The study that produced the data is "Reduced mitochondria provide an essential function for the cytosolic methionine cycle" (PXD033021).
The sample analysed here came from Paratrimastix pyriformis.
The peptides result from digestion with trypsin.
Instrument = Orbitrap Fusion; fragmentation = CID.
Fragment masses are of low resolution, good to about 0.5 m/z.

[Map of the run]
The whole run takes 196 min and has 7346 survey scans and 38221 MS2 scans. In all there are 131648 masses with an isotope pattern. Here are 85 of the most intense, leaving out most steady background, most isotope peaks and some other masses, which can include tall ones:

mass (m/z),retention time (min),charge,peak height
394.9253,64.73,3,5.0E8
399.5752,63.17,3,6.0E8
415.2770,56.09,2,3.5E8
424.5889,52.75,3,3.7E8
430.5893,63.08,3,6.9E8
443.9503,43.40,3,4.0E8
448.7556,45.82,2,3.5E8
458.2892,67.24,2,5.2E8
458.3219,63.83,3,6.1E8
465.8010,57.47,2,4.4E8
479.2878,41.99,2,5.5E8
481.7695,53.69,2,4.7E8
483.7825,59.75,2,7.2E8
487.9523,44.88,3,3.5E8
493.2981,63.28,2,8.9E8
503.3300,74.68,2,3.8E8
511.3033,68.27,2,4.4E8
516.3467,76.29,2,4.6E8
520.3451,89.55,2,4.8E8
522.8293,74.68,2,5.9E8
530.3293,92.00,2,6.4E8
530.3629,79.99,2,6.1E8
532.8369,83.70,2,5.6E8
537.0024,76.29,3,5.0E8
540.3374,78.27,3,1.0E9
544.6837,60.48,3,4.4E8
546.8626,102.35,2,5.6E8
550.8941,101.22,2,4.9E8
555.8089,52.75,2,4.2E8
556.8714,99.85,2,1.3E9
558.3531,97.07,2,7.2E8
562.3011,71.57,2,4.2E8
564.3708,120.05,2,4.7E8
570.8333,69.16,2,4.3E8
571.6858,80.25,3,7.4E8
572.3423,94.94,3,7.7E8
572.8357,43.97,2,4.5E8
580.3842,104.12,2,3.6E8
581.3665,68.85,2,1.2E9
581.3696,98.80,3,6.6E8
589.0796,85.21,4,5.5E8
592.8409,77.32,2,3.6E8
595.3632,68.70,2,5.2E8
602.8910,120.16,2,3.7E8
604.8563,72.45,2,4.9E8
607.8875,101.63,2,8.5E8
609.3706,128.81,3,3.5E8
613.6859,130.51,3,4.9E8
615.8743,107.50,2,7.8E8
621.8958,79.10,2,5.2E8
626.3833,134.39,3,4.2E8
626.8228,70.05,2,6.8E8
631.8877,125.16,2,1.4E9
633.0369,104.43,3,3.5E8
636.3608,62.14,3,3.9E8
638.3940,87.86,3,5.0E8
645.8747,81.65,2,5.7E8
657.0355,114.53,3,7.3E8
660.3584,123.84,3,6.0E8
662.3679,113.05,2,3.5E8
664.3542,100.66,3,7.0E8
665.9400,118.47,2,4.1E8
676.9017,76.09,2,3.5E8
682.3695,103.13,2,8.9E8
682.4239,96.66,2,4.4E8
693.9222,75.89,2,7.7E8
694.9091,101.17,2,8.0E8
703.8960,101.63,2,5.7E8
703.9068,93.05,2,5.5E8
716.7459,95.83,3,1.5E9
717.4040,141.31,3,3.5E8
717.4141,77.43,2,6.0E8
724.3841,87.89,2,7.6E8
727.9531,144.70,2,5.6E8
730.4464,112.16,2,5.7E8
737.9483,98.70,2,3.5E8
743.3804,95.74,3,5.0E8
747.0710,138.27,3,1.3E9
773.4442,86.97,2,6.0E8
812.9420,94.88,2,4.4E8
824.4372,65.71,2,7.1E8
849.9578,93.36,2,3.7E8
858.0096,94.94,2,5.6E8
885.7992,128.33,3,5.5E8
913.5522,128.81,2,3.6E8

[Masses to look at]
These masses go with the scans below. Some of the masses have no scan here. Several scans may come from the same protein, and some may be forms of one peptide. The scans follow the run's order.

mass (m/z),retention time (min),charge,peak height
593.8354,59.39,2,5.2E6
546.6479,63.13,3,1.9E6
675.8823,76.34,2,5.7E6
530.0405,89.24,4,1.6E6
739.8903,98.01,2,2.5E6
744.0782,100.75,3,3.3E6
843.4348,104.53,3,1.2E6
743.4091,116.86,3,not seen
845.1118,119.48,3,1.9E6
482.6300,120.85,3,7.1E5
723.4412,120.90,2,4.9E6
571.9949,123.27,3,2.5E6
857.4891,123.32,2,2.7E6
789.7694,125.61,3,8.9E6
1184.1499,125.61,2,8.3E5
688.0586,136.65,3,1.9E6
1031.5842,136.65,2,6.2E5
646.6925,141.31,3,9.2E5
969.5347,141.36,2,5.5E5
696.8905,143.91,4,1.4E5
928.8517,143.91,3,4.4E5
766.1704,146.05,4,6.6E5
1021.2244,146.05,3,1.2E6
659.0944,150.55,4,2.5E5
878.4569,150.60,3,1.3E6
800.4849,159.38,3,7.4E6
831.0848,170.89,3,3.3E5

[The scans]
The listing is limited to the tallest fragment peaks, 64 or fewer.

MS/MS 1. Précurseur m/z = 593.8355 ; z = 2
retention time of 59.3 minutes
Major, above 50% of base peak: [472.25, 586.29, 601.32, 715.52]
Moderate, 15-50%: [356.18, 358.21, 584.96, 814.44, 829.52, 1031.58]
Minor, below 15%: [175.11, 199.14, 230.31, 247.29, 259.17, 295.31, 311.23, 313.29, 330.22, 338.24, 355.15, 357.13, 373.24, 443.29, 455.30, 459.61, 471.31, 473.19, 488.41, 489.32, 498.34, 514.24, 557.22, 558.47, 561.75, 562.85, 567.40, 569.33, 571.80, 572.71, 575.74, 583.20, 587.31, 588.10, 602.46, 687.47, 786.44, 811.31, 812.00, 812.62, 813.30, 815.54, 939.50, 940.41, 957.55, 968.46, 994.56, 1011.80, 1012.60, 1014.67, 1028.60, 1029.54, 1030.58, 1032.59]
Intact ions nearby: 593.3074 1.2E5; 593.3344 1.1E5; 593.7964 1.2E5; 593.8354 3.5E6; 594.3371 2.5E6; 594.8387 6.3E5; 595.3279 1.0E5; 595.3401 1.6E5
Proposed peptide: [TMT6plex]-QIDEVPTR (prob. 0.99)
From: Coiled-coil domain-containing protein (DUF2037) (PAPYR_3287, A0ABQ8UQC3)
Fragment ions: 586.29 -> b3 | 715.52 -> b4 | 472.25 -> y4 | 601.32 -> y5 | 814.44 -> b5 | 584.96 -> prec-18(2+) | 356.18 -> y3-17 | 829.52 -> y7 | 358.21 -> b1 | 373.24 -> y3 | 471.31 -> b2 | 1012.60 -> b7 | 473.19 -> y4+i | 687.47 -> a4 | 587.31 -> b3+i | 330.22 -> a1 | 786.44 -> a5 | 175.11 -> y1 | 602.46 -> y5+i | 443.29 -> a2 | 815.54 -> b5+i | 455.30 -> y4-17 | 357.13 -> y3-17+i

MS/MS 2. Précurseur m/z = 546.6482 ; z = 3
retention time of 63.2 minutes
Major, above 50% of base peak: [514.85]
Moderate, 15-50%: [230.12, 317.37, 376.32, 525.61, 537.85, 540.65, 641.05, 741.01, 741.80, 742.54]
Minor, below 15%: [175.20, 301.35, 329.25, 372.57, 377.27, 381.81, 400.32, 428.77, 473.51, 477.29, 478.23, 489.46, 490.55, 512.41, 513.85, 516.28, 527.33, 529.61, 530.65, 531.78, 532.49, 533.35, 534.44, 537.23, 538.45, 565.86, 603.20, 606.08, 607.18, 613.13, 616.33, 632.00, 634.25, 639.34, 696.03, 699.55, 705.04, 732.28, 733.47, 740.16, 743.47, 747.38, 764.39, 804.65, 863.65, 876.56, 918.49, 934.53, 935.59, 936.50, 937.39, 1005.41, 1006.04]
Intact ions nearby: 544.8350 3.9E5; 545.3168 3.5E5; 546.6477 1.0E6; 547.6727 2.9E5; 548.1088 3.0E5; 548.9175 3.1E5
Proposed peptide: [TMT6plex]-MATTLEETRK[TMT6plex] (prob. 0.95)
From: Coiled-coil domain-containing protein (DUF2037) (PAPYR_3287, A0ABQ8UQC3)
Fragment ions: 317.37 -> y3(2+) | 376.32 -> y1 | 540.65 -> prec-18(3+) | 381.81 -> y4(2+) | 747.38 -> b5 | 616.33 -> b4-18 or y3-17 | 632.00 -> b9(2+) | 876.56 -> b6 | 639.34 -> y9(2+) | 634.25 -> b4 | 533.35 -> b3 | 377.27 -> y1+i | 1005.41 -> b7 | 532.49 -> y2

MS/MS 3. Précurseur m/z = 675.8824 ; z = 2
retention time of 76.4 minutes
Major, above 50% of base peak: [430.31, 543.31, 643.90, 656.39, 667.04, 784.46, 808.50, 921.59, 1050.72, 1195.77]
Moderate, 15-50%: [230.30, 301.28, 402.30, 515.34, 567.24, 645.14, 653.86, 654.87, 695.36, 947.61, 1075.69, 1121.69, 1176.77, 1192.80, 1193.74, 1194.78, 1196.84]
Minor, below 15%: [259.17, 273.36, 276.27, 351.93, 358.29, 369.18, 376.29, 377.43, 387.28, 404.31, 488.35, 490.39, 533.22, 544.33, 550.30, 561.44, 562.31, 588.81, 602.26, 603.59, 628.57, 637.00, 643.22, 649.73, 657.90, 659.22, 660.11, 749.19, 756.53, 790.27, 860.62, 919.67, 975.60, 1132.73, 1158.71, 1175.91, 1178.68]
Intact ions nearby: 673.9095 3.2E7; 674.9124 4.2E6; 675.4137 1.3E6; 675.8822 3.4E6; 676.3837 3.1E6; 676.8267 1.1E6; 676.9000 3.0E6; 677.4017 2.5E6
Proposed peptide: [TMT6plex]-AELIQYQTR (prob. 0.99)
From: Coiled-coil domain-containing protein (DUF2037) (PAPYR_3287, A0ABQ8UQC3)
Fragment ions: 784.46 -> b5 | 667.04 -> prec-18(2+) | 430.31 -> b2 | 656.39 -> b4 | 921.59 -> y7 | 543.31 -> b3 | 1050.72 -> y8 | 808.50 -> y6 | 947.61 -> b6 | 1075.69 -> b7 | 695.36 -> y5 | 1176.77 -> b8 | 301.28 -> b1 | 402.30 -> a2 | 515.34 -> a3 | 567.24 -> y4 | 273.36 -> a1 | 628.57 -> a4 | 259.17 -> y2-17 | 756.53 -> a5 | 919.67 -> a6 | 550.30 -> y4-17 | 1158.71 -> b8-18 | 276.27 -> y2 | 387.28 -> y3-17 | 404.31 -> y3 | 544.33 -> b3+i

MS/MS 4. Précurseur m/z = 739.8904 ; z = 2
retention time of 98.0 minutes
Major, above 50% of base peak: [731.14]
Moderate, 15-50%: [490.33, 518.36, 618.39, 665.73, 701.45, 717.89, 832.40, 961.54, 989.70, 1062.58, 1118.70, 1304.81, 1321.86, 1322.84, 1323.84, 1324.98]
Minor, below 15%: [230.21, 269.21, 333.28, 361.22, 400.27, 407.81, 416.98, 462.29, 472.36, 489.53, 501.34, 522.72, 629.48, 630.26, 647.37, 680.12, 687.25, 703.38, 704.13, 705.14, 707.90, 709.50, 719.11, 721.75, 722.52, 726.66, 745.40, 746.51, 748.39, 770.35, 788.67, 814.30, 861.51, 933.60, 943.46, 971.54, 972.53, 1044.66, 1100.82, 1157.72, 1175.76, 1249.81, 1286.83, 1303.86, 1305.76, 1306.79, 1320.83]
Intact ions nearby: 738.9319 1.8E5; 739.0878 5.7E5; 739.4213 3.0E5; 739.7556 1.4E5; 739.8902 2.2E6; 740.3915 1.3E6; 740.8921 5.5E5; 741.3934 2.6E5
Proposed peptide: [TMT6plex]-MEQLTETLER (prob. 0.99)
From: Coiled-coil domain-containing protein (DUF2037) (PAPYR_3287, A0ABQ8UQC3)
Fragment ions: 731.14 -> prec-18(2+) | 961.54 -> b6 | 1304.81 -> b9 | 518.36 -> y4 | 989.70 -> y8 | 1118.70 -> y9 | 618.39 -> b3 | 490.33 -> b2 | 1062.58 -> b7 | 832.40 -> b5 | 361.22 -> b1 | 861.51 -> y7 | 1044.66 -> b7-18 | 1175.76 -> b8 | 748.39 -> y6 | 1157.72 -> b8-18 | 943.46 -> b6-18 | 462.29 -> a2 | 972.53 -> y8-17 | 333.28 -> a1 | 933.60 -> a6 | 647.37 -> y5 | 971.54 -> y8-18 | 472.36 -> b2-18 | 501.34 -> y4-17 | 703.38 -> a4 | 400.27 -> y3-17 | 629.48 -> y5-18 | 1305.76 -> b9+i | 1286.83 -> b9-18

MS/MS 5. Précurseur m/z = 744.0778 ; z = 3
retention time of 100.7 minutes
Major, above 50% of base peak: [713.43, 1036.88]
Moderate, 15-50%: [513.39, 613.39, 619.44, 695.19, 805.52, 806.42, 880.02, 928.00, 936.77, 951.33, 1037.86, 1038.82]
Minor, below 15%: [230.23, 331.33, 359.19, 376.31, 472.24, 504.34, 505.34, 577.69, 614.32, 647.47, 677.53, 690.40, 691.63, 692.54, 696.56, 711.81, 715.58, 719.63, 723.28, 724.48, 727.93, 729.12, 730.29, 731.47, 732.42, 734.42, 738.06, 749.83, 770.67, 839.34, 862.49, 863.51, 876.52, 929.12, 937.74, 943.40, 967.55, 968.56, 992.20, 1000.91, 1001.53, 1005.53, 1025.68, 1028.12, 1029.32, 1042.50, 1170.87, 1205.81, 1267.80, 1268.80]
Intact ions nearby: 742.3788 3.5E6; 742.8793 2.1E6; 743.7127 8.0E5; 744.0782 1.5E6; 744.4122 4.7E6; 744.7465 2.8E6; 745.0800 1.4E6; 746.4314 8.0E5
Proposed peptide: [TMT6plex]-ELFADAEAEYK[TMT6plex]EK[TMT6plex] (prob. 0.99)
From: Vesicle-fusing ATPase (PAPYR_9960, A0ABQ8UCR1)
Fragment ions: 713.43 -> y8(2+) | 805.52 -> b5 | 613.39 -> y6(2+) | 936.77 -> y12(2+) | 513.39 -> y4(2+) | 880.02 -> y11(2+) | 619.44 -> b3 | 690.40 -> b4 | 359.19 -> b1 | 1005.53 -> b7 | 876.52 -> b6 | 376.31 -> y1 | 505.34 -> y2 | 863.51 -> b11(2+) | 472.24 -> b2 | 1025.68 -> y4 | 862.49 -> y3 | 331.33 -> a1

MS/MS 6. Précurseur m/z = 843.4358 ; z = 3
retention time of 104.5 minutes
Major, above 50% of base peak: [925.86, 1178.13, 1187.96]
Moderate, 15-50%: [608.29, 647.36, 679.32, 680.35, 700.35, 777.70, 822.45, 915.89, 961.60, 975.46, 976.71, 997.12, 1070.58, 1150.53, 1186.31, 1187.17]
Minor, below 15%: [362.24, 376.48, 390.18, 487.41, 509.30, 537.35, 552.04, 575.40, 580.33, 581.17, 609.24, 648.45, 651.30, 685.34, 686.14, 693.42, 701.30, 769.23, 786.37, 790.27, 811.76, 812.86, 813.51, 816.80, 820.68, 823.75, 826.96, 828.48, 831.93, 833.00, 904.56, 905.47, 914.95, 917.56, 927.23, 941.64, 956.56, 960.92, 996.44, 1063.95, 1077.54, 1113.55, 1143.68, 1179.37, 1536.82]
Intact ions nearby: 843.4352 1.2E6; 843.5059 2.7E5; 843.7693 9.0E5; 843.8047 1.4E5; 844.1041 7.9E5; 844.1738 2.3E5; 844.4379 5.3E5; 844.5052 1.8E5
Proposed peptide: [TMT6plex]-C[Carbamidomethyl]FAAPAGAPAGPEELGRPFVER (prob. 0.99)
From: Coiled-coil domain-containing protein (DUF2037) (PAPYR_3287, A0ABQ8UQC3)
Fragment ions: 925.86 -> y18(2+) | 679.32 -> b4 | 608.29 -> b3 | 975.46 -> b8 | 777.70 -> y14(2+) | 680.35 -> b4+i | 647.36 -> y5 | 537.35 -> b2 | 390.18 -> b1 | 941.64 -> b17(2+) | 960.92 -> y19(2+) | 609.24 -> b3+i | 487.41 -> y8(2+) | 904.56 -> b7 | 552.04 -> y9(2+) | 996.44 -> y20(2+) | 1113.55 -> b20(2+) | 362.24 -> a1 | 509.30 -> a2 | 651.30 -> a4 | 956.56 -> y8-17 | 1143.68 -> b10 | 1536.82 -> y14-17 | 648.45 -> y5+i | 580.33 -> a3 | 693.42 -> y12(2+) | 786.37 -> y6-17

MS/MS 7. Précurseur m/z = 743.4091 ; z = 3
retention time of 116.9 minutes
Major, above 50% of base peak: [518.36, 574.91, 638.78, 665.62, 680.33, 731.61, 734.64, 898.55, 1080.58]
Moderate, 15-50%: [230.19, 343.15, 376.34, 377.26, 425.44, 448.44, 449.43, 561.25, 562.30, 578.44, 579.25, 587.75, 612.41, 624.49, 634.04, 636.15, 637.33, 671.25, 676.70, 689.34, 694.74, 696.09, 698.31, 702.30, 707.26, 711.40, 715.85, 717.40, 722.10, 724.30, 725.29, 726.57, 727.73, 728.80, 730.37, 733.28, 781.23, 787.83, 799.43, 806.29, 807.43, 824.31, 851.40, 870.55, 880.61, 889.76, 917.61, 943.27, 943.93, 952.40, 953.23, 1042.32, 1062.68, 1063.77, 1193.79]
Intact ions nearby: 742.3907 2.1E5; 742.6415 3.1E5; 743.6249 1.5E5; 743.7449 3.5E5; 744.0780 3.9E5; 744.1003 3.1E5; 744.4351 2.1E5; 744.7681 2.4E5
Proposed peptide: [TMT6plex]-LPEETVHIQTTLLEYGR (prob. 0.99)
From: Coiled-coil domain-containing protein (DUF2037) (PAPYR_3287, A0ABQ8UQC3)
Fragment ions: 898.55 -> b6 | 518.36 -> b7(2+) | 1080.58 -> y9 | 574.91 -> b8(2+) | 638.78 -> b9(2+) | 715.85 -> y12(2+) | 1193.79 -> y10 | 952.40 -> y8 | 851.40 -> y7 | 943.93 -> y16(2+) | 698.31 -> b4 | 917.61 -> b14(2+) | 689.34 -> b10(2+) | 799.43 -> b5 | 953.23 -> y8+i | 343.15 -> b1 | 870.55 -> a6 | 377.26 -> y3-18

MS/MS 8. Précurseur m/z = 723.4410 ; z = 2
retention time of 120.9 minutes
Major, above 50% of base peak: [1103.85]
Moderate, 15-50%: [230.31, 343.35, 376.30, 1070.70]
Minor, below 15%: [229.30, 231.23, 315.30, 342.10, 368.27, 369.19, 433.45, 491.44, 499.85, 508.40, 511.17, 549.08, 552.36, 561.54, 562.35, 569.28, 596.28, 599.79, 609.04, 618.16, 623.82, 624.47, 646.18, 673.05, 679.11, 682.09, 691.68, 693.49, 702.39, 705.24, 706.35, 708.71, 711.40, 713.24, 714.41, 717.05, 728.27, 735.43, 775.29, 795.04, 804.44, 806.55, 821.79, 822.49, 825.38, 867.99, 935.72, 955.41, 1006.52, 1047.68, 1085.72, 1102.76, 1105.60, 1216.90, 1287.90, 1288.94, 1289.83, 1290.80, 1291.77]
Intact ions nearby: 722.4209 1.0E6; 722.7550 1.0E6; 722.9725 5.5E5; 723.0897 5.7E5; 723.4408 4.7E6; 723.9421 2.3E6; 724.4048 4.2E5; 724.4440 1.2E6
Proposed peptide: [TMT6plex]-IPALSPFDK[TMT6plex] (prob. 0.98)
From: Coiled-coil domain-containing protein (DUF2037) (PAPYR_3287, A0ABQ8UQC3)
Fragment ions: 1103.85 -> y8 | 343.35 -> b1 | 376.30 -> y1 | 1070.70 -> b8 | 735.43 -> y4 | 315.30 -> a1 | 822.49 -> y5 | 711.40 -> b5 | 552.36 -> y8(2+) | 624.47 -> b4 | 511.17 -> b3 | 714.41 -> prec-18(2+) | 1085.72 -> y8-18 | 935.72 -> y6 | 804.44 -> y5-18

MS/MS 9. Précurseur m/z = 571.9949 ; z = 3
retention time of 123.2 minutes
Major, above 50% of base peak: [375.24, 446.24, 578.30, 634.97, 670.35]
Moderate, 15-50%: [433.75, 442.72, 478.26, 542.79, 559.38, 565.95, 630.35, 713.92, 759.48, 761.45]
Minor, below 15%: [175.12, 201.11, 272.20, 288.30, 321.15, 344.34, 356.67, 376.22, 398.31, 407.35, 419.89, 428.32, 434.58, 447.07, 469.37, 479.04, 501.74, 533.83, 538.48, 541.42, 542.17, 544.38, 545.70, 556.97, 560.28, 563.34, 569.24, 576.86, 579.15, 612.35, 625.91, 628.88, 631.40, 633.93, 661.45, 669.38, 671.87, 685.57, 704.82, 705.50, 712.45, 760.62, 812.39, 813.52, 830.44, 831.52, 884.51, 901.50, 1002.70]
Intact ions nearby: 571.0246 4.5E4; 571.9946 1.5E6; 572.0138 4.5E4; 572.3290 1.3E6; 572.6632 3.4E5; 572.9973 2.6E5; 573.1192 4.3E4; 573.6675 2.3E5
Proposed peptide: [TMT6plex]-LSNPATAAEALASLR (prob. 0.99)
From: Coiled-coil domain-containing protein (DUF2037) (PAPYR_3287, A0ABQ8UQC3)
Fragment ions: 670.35 -> b12(2+) | 634.97 -> b11(2+) | 375.24 -> y3 | 446.24 -> y4 | 578.30 -> b10(2+) | 433.75 -> b7-18(2+) | 478.26 -> b8(2+) | 542.79 -> b9(2+) | 559.38 -> y5 | 713.92 -> b13(2+) | 565.95 -> prec-18(3+) | 759.48 -> y7 | 630.35 -> y6 | 442.72 -> b7(2+) or y9-17(2+) | 761.45 -> b14-18(2+) | 288.30 -> y2 | 544.38 -> b3 | 560.28 -> y5+i | 830.44 -> y8 | 533.83 -> b9-18(2+) | 1002.70 -> y10 | 712.45 -> b5 | 469.37 -> b8-18(2+) | 428.32 -> y4-18 | 447.07 -> y4+i | 884.51 -> b7 | 376.22 -> y3+i | 813.52 -> b6 | 501.74 -> y10(2+) | 625.91 -> b11-18(2+) | 541.42 -> y5-18 | 175.12 -> y1 | 901.50 -> y9 | 631.40 -> y6+i | 661.45 -> b12-18(2+) | 576.86 -> y12-18(2+) | 612.35 -> y6-18 | 831.52 -> y8+i | 760.62 -> y7+i

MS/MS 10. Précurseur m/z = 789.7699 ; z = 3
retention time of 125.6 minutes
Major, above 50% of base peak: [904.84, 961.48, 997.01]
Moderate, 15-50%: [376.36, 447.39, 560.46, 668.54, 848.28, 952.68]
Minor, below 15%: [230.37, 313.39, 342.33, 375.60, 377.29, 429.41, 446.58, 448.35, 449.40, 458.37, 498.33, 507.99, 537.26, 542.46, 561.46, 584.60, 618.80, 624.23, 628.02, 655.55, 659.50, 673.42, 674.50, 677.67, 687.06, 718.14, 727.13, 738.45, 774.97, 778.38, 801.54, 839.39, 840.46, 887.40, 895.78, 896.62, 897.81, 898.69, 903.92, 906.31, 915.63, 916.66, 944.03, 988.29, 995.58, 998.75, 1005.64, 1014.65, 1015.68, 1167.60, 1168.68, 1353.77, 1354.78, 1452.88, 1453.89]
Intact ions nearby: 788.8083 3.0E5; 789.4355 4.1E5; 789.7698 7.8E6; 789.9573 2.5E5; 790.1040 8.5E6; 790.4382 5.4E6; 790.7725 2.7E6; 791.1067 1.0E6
Proposed peptide: [TMT6plex]-GSYSGGTGVGDSVVNQLLAK[TMT6plex] (prob. 0.99)
From: Vesicle-fusing ATPase (PAPYR_9960, A0ABQ8UCR1)
Fragment ions: 904.84 -> b17(2+) | 961.48 -> b18(2+) | 997.01 -> b19(2+) | 447.39 -> y2 | 848.28 -> b16(2+) | 560.46 -> y3 | 376.36 -> y1 | 668.54 -> b13-18(2+) | 673.42 -> y4 | 727.13 -> b14(2+) | 896.62 -> b8 | 895.78 -> b17-18(2+) | 448.35 -> y2+i | 561.46 -> y3+i | 915.63 -> y6 | 839.39 -> b7 | 1014.65 -> y7 | 995.58 -> b9 | 542.46 -> y3-18 | 916.66 -> y6+i | 1015.68 -> y7+i | 429.41 -> y2-18 | 674.50 -> y4+i | 1354.78 -> y11-18 | 377.29 -> y1+i | 718.14 -> b14-18(2+) | 498.33 -> b9(2+) | 1453.89 -> y12-18 | 1452.88 -> b14 | 628.02 -> b12(2+) | 1353.77 -> b13 | 618.80 -> b12-18(2+) | 537.26 -> b3 | 458.37 -> y6(2+) | 738.45 -> b6 | 801.54 -> y5 | 897.81 -> b8+i | 1167.60 -> b11 | 840.46 -> b7+i | 1168.68 -> b11+i

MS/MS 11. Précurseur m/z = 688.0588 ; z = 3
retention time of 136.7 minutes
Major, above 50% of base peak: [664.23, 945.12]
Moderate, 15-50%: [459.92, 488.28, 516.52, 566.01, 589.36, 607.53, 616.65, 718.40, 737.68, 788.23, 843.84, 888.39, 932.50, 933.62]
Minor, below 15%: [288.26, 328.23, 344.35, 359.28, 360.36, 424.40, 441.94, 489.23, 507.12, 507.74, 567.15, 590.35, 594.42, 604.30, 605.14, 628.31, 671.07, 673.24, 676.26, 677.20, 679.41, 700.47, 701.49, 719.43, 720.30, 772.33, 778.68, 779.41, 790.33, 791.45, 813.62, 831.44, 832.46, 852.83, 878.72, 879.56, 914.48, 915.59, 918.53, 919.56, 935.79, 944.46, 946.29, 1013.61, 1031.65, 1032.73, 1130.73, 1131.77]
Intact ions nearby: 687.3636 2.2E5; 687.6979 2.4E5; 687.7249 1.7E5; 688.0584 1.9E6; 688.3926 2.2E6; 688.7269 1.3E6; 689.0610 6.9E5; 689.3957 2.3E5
Proposed peptide: [TMT6plex]-VSTSSVGALVTLETEAIR (prob. 0.99)
From: Coiled-coil domain-containing protein (DUF2037) (PAPYR_3287, A0ABQ8UQC3)
Fragment ions: 664.23 -> b12-18(2+) | 888.39 -> b16(2+) | 566.01 -> b10(2+) | 616.65 -> b11(2+) | 516.52 -> b9(2+) or y9(2+) | 718.40 -> y6 | 788.23 -> b14(2+) | 607.53 -> b11-18(2+) | 737.68 -> b13(2+) | 932.50 -> y8 | 459.92 -> b8(2+) | 488.28 -> y4 | 589.36 -> y5 | 673.24 -> b12(2+) | 359.28 -> y3 | 831.44 -> y7 | 918.53 -> b8 | 1031.65 -> y9 or b9 | 719.43 -> y6+i | 288.26 -> y2 | 944.46 -> b17(2+) | 832.46 -> y7+i | 424.40 -> b7(2+) | 852.83 -> b15(2+) | 700.47 -> y6-18 | 590.35 -> y5+i | 489.23 -> y4+i | 1130.73 -> b10 | 919.56 -> b8+i | 914.48 -> y8-18 | 790.33 -> b6 | 1131.77 -> b10+i | 360.36 -> y3+i | 701.49 -> y6-18+i | 604.30 -> b4 | 791.45 -> b6+i

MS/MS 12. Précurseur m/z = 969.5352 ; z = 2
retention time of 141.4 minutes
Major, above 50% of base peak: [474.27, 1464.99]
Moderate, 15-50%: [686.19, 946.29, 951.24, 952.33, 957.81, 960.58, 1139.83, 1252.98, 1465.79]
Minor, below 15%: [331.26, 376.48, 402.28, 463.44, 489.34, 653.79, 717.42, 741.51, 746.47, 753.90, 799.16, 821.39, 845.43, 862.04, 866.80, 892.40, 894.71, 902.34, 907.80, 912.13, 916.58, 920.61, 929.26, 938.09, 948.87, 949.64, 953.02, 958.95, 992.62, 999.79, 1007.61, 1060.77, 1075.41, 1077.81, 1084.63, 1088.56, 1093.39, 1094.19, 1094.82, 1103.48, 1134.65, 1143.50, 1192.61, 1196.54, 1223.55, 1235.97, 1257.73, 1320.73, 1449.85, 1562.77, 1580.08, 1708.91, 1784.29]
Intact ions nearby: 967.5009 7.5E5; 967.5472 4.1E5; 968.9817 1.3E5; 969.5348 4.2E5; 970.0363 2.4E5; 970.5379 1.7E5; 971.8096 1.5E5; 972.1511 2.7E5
Proposed peptide: [TMT6plex]-EDPDIFFVQELK[TMT6plex] (prob. 0.99)
From: Vesicle-fusing ATPase (PAPYR_9960, A0ABQ8UCR1)
Fragment ions: 1464.99 -> y10 | 474.27 -> b2 | 686.19 -> b4 | 1252.98 -> y8 | 960.58 -> prec-18(2+) | 1139.83 -> y7 | 1465.79 -> y10+i | 946.29 -> b6 | 376.48 -> y1 | 489.34 -> y2 | 746.47 -> y4 | 1320.73 -> b9 | 992.62 -> y6 | 1449.85 -> b10 | 1093.39 -> b7 | 845.43 -> y5 | 1075.41 -> b7-18 | 1192.61 -> b8 | 1580.08 -> y11 | 1094.19 -> b7+i | 331.26 -> a1

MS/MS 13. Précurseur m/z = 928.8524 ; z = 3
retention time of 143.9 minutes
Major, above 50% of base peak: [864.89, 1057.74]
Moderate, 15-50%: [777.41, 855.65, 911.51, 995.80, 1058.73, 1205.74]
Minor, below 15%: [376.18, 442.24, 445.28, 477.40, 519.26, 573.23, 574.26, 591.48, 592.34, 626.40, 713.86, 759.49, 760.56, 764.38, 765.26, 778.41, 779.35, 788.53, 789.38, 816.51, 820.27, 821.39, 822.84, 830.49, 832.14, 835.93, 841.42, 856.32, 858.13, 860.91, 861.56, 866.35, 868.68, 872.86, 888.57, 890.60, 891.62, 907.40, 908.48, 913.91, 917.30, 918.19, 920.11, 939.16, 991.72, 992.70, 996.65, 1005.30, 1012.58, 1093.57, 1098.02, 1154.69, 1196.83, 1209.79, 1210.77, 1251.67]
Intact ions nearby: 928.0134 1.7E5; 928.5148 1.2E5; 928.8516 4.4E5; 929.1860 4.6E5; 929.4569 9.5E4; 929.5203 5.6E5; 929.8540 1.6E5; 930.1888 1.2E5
Proposed peptide: [TMT6plex]-IVALSQTDPPPQVSMTLWNTK[TMT6plex] (prob. 0.99)
From: Uncharacterized protein (PAPYR_7714, A0ABQ8UJC3)
Fragment ions: 864.89 -> y13(2+) | 1057.74 -> b8 | 1058.73 -> b8+i | 995.80 -> b17-18(2+) | 777.41 -> y4 | 855.65 -> y13-18(2+) | 788.53 -> b13(2+) | 1098.02 -> b18(2+) | 591.48 -> y3 | 376.18 -> y1 | 991.72 -> y6 | 477.40 -> y2 | 1209.79 -> y8 | 778.41 -> y4+i | 890.60 -> y5 | 1210.77 -> y8+i | 592.34 -> y3+i | 832.14 -> b14(2+) | 992.70 -> y6+i | 891.62 -> y5+i | 1251.67 -> b10

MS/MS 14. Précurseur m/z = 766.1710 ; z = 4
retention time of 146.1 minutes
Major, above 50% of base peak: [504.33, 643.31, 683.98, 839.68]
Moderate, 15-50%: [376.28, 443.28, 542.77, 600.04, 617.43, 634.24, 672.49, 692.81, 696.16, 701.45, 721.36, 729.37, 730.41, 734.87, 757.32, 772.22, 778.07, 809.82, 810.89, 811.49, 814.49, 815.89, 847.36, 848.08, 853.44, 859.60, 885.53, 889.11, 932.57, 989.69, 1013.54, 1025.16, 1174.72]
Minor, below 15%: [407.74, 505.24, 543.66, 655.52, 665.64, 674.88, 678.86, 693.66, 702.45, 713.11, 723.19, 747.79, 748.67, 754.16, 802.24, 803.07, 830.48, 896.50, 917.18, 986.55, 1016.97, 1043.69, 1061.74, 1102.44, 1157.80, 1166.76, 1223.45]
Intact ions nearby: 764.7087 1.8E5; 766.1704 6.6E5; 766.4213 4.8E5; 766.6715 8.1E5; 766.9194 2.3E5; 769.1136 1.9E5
Proposed peptide: [TMT6plex]-IDQDLAQANSVGYQTQAAVELLQK[TMT6plex] (prob. 0.99)
From: Uncharacterized protein (PAPYR_7714, A0ABQ8UJC3)
Fragment ions: 504.33 -> y2 | 839.68 -> y13(2+) | 643.31 -> b10(2+) | 376.28 -> y1 | 721.36 -> b12(2+) | 542.77 -> b8(2+) | 889.11 -> y14(2+) | 617.43 -> y3 | 729.37 -> y11(2+) | 989.69 -> y16(2+) | 885.53 -> b6 | 814.49 -> b5 | 1025.16 -> y17(2+) | 859.60 -> y5 | 932.57 -> y15(2+) | 1013.54 -> b7 | 701.45 -> b4 | 505.24 -> y2+i | 803.07 -> b13(2+) | 1043.69 -> b18-18(2+) | 1166.76 -> b20(2+) | 1016.97 -> b17(2+) | 665.64 -> y10(2+)

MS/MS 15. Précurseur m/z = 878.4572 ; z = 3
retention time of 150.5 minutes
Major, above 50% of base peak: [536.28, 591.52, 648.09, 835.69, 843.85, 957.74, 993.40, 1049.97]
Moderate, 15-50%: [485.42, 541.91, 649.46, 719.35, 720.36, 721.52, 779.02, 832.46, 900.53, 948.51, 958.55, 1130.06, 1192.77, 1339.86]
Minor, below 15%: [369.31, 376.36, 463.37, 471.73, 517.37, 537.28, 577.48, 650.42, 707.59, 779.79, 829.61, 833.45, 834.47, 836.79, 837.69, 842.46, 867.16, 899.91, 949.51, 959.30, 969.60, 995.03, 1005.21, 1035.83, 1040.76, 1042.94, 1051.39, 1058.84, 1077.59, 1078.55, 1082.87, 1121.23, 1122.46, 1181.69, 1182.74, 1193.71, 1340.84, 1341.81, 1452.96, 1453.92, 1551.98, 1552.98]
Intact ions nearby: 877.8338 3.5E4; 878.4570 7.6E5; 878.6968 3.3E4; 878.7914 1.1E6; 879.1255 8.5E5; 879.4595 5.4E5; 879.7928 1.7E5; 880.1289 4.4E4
Proposed peptide: [TMT6plex]-GDDSDLHLVIFDEIDAIC[Carbamidomethyl]K[TMT6plex] (prob. 0.99)
From: Vesicle-fusing ATPase (PAPYR_9960, A0ABQ8UCR1)
Fragment ions: 1049.97 -> b17(2+) | 993.40 -> b16(2+) | 843.85 -> b13(2+) | 536.28 -> y2 | 591.52 -> b9(2+) | 957.74 -> b15(2+) | 648.09 -> b10(2+) | 835.69 -> y5 | 541.91 -> b8(2+) | 485.42 -> b7(2+) | 779.02 -> b12(2+) | 720.36 -> y4 | 649.46 -> y3 | 719.35 -> b5 | 948.51 -> y6 | 1339.86 -> y9 | 832.46 -> b6 | 1192.77 -> y8 | 537.28 -> y2+i | 899.91 -> b14(2+) | 376.36 -> y1 | 1452.96 -> y10 | 1340.84 -> y9+i | 650.42 -> y3+i | 1193.71 -> y8+i | 1453.92 -> y10+i | 1077.59 -> y7 | 949.51 -> y6+i | 836.79 -> y5+i | 1040.76 -> b17-18(2+) | 969.60 -> b7 | 1078.55 -> y7+i | 833.45 -> b6+i | 517.37 -> b3 | 1552.98 -> y11+i | 1181.69 -> b9 | 1551.98 -> y11 | 1182.74 -> b9+i

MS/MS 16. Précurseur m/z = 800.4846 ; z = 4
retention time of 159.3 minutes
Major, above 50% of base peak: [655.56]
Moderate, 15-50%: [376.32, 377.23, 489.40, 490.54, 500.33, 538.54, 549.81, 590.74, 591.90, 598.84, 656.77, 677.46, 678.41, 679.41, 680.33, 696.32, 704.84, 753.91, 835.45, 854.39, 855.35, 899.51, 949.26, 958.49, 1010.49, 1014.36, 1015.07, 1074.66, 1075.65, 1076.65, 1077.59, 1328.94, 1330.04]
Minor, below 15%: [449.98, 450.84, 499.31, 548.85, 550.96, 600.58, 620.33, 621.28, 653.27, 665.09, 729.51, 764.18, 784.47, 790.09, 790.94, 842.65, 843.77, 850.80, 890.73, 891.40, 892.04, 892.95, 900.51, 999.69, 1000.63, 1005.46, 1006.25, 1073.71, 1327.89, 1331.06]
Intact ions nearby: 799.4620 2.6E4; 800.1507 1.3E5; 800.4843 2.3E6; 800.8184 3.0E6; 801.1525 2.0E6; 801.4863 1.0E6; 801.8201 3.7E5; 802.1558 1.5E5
Proposed peptide: unassigned

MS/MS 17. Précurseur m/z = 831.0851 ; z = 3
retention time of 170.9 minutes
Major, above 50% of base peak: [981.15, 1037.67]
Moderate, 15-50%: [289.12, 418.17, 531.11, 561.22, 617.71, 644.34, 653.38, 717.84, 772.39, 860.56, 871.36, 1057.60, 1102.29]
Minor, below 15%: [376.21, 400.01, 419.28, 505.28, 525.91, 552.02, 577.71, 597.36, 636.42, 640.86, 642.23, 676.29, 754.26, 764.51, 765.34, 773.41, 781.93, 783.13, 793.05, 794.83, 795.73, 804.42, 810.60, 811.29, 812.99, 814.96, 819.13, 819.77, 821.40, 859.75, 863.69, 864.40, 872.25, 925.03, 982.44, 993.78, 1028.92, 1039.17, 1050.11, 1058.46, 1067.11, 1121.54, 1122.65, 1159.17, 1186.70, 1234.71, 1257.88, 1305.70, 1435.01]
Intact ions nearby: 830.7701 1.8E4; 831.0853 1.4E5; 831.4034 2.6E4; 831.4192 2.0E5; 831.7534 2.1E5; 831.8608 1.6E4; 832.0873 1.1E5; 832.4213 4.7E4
Proposed peptide: [TMT6plex]-GEM[Oxidation]TEEQALAEWVQILEGGR (prob. 0.99)
From: Calcyphosin protein (PAPYR_9772, A0ABQ8U7I7)
Fragment ions: 981.15 -> b15(2+) | 1037.67 -> b16(2+) | 561.22 -> b8(2+) | 418.17 -> y4 | 1102.29 -> b17(2+) | 653.38 -> b10(2+) | 860.56 -> b13(2+) | 772.39 -> y7 | 289.12 -> y3 | 717.84 -> b11(2+) | 531.11 -> y5 | 644.34 -> y6 | 871.36 -> y8 | 1057.60 -> y9 | 872.25 -> y8+i | 1058.46 -> y9+i | 525.91 -> b7(2+) | 811.29 -> b12(2+) | 1121.54 -> b8 or b18-18(2+) | 1159.17 -> b19(2+) | 1186.70 -> y10 | 419.28 -> y4+i | 1305.70 -> b10 | 773.41 -> y7+i

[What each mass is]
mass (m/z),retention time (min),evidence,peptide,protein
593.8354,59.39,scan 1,[TMT6plex]-QIDEVPTR,Coiled-coil domain-containing protein (DUF2037) (A0ABQ8UQC3)
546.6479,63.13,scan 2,[TMT6plex]-MATTLEETRK[TMT6plex],Coiled-coil domain-containing protein (DUF2037) (A0ABQ8UQC3)
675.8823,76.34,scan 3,[TMT6plex]-AELIQYQTR,Coiled-coil domain-containing protein (DUF2037) (A0ABQ8UQC3)
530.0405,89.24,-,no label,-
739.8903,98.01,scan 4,[TMT6plex]-MEQLTETLER,Coiled-coil domain-containing protein (DUF2037) (A0ABQ8UQC3)
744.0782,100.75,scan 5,[TMT6plex]-ELFADAEAEYK[TMT6plex]EK[TMT6plex],Vesicle-fusing ATPase (A0ABQ8UCR1)
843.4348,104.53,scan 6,[TMT6plex]-C[Carbamidomethyl]FAAPAGAPAGPEELGRPFVER,Coiled-coil domain-containing protein (DUF2037) (A0ABQ8UQC3)
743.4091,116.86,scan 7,[TMT6plex]-LPEETVHIQTTLLEYGR,Coiled-coil domain-containing protein (DUF2037) (A0ABQ8UQC3)
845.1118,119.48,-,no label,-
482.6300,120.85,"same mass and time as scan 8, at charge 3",[TMT6plex]-IPALSPFDK[TMT6plex],Coiled-coil domain-containing protein (DUF2037) (A0ABQ8UQC3)
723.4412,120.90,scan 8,[TMT6plex]-IPALSPFDK[TMT6plex],Coiled-coil domain-containing protein (DUF2037) (A0ABQ8UQC3)
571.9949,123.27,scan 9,[TMT6plex]-LSNPATAAEALASLR,Coiled-coil domain-containing protein (DUF2037) (A0ABQ8UQC3)
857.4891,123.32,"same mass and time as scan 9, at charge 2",[TMT6plex]-LSNPATAAEALASLR,Coiled-coil domain-containing protein (DUF2037) (A0ABQ8UQC3)
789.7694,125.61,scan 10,[TMT6plex]-GSYSGGTGVGDSVVNQLLAK[TMT6plex],Vesicle-fusing ATPase (A0ABQ8UCR1)
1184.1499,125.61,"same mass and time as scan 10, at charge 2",[TMT6plex]-GSYSGGTGVGDSVVNQLLAK[TMT6plex],Vesicle-fusing ATPase (A0ABQ8UCR1)
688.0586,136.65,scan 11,[TMT6plex]-VSTSSVGALVTLETEAIR,Coiled-coil domain-containing protein (DUF2037) (A0ABQ8UQC3)
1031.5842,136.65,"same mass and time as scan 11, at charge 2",[TMT6plex]-VSTSSVGALVTLETEAIR,Coiled-coil domain-containing protein (DUF2037) (A0ABQ8UQC3)
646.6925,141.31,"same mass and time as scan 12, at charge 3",[TMT6plex]-EDPDIFFVQELK[TMT6plex],Vesicle-fusing ATPase (A0ABQ8UCR1)
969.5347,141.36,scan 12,[TMT6plex]-EDPDIFFVQELK[TMT6plex],Vesicle-fusing ATPase (A0ABQ8UCR1)
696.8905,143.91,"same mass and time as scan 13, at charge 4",[TMT6plex]-IVALSQTDPPPQVSMTLWNTK[TMT6plex],Uncharacterized protein (A0ABQ8UJC3)
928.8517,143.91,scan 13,[TMT6plex]-IVALSQTDPPPQVSMTLWNTK[TMT6plex],Uncharacterized protein (A0ABQ8UJC3)
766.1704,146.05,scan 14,[TMT6plex]-IDQDLAQANSVGYQTQAAVELLQK[TMT6plex],Uncharacterized protein (A0ABQ8UJC3)
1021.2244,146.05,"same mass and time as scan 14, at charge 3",[TMT6plex]-IDQDLAQANSVGYQTQAAVELLQK[TMT6plex],Uncharacterized protein (A0ABQ8UJC3)
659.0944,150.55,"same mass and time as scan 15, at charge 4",[TMT6plex]-GDDSDLHLVIFDEIDAIC[Carbamidomethyl]K[TMT6plex],Vesicle-fusing ATPase (A0ABQ8UCR1)
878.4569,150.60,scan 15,[TMT6plex]-GDDSDLHLVIFDEIDAIC[Carbamidomethyl]K[TMT6plex],Vesicle-fusing ATPase (A0ABQ8UCR1)
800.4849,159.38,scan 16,no label,-
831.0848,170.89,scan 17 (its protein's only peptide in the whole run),[TMT6plex]-GEM[Oxidation]TEEQALAEWVQILEGGR,Calcyphosin protein (A0ABQ8U7I7) (rests on one peptide)

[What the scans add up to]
- Scans 1, 2, 3, 4, 6, 7, 8, 9 and 11: 9 peptides of Coiled-coil domain-containing protein (DUF2037) (PAPYR_3287, A0ABQ8UQC3). These scans cover residues 72-80, 177-198, 217-233, 311-328, 399-408, 506-522, 530-539 and 670-684 of its 768 residues.
- Scans 5, 10, 12 and 15: 4 peptides of Vesicle-fusing ATPase (PAPYR_9960, A0ABQ8UCR1). These scans cover residues 125-136, 749-780 and 783-802 of its 862 residues.
- Scans 13 and 14: 2 peptides of Uncharacterized protein (PAPYR_7714, A0ABQ8UJC3). These scans cover residues 20-43 and 55-75 of its 216 residues.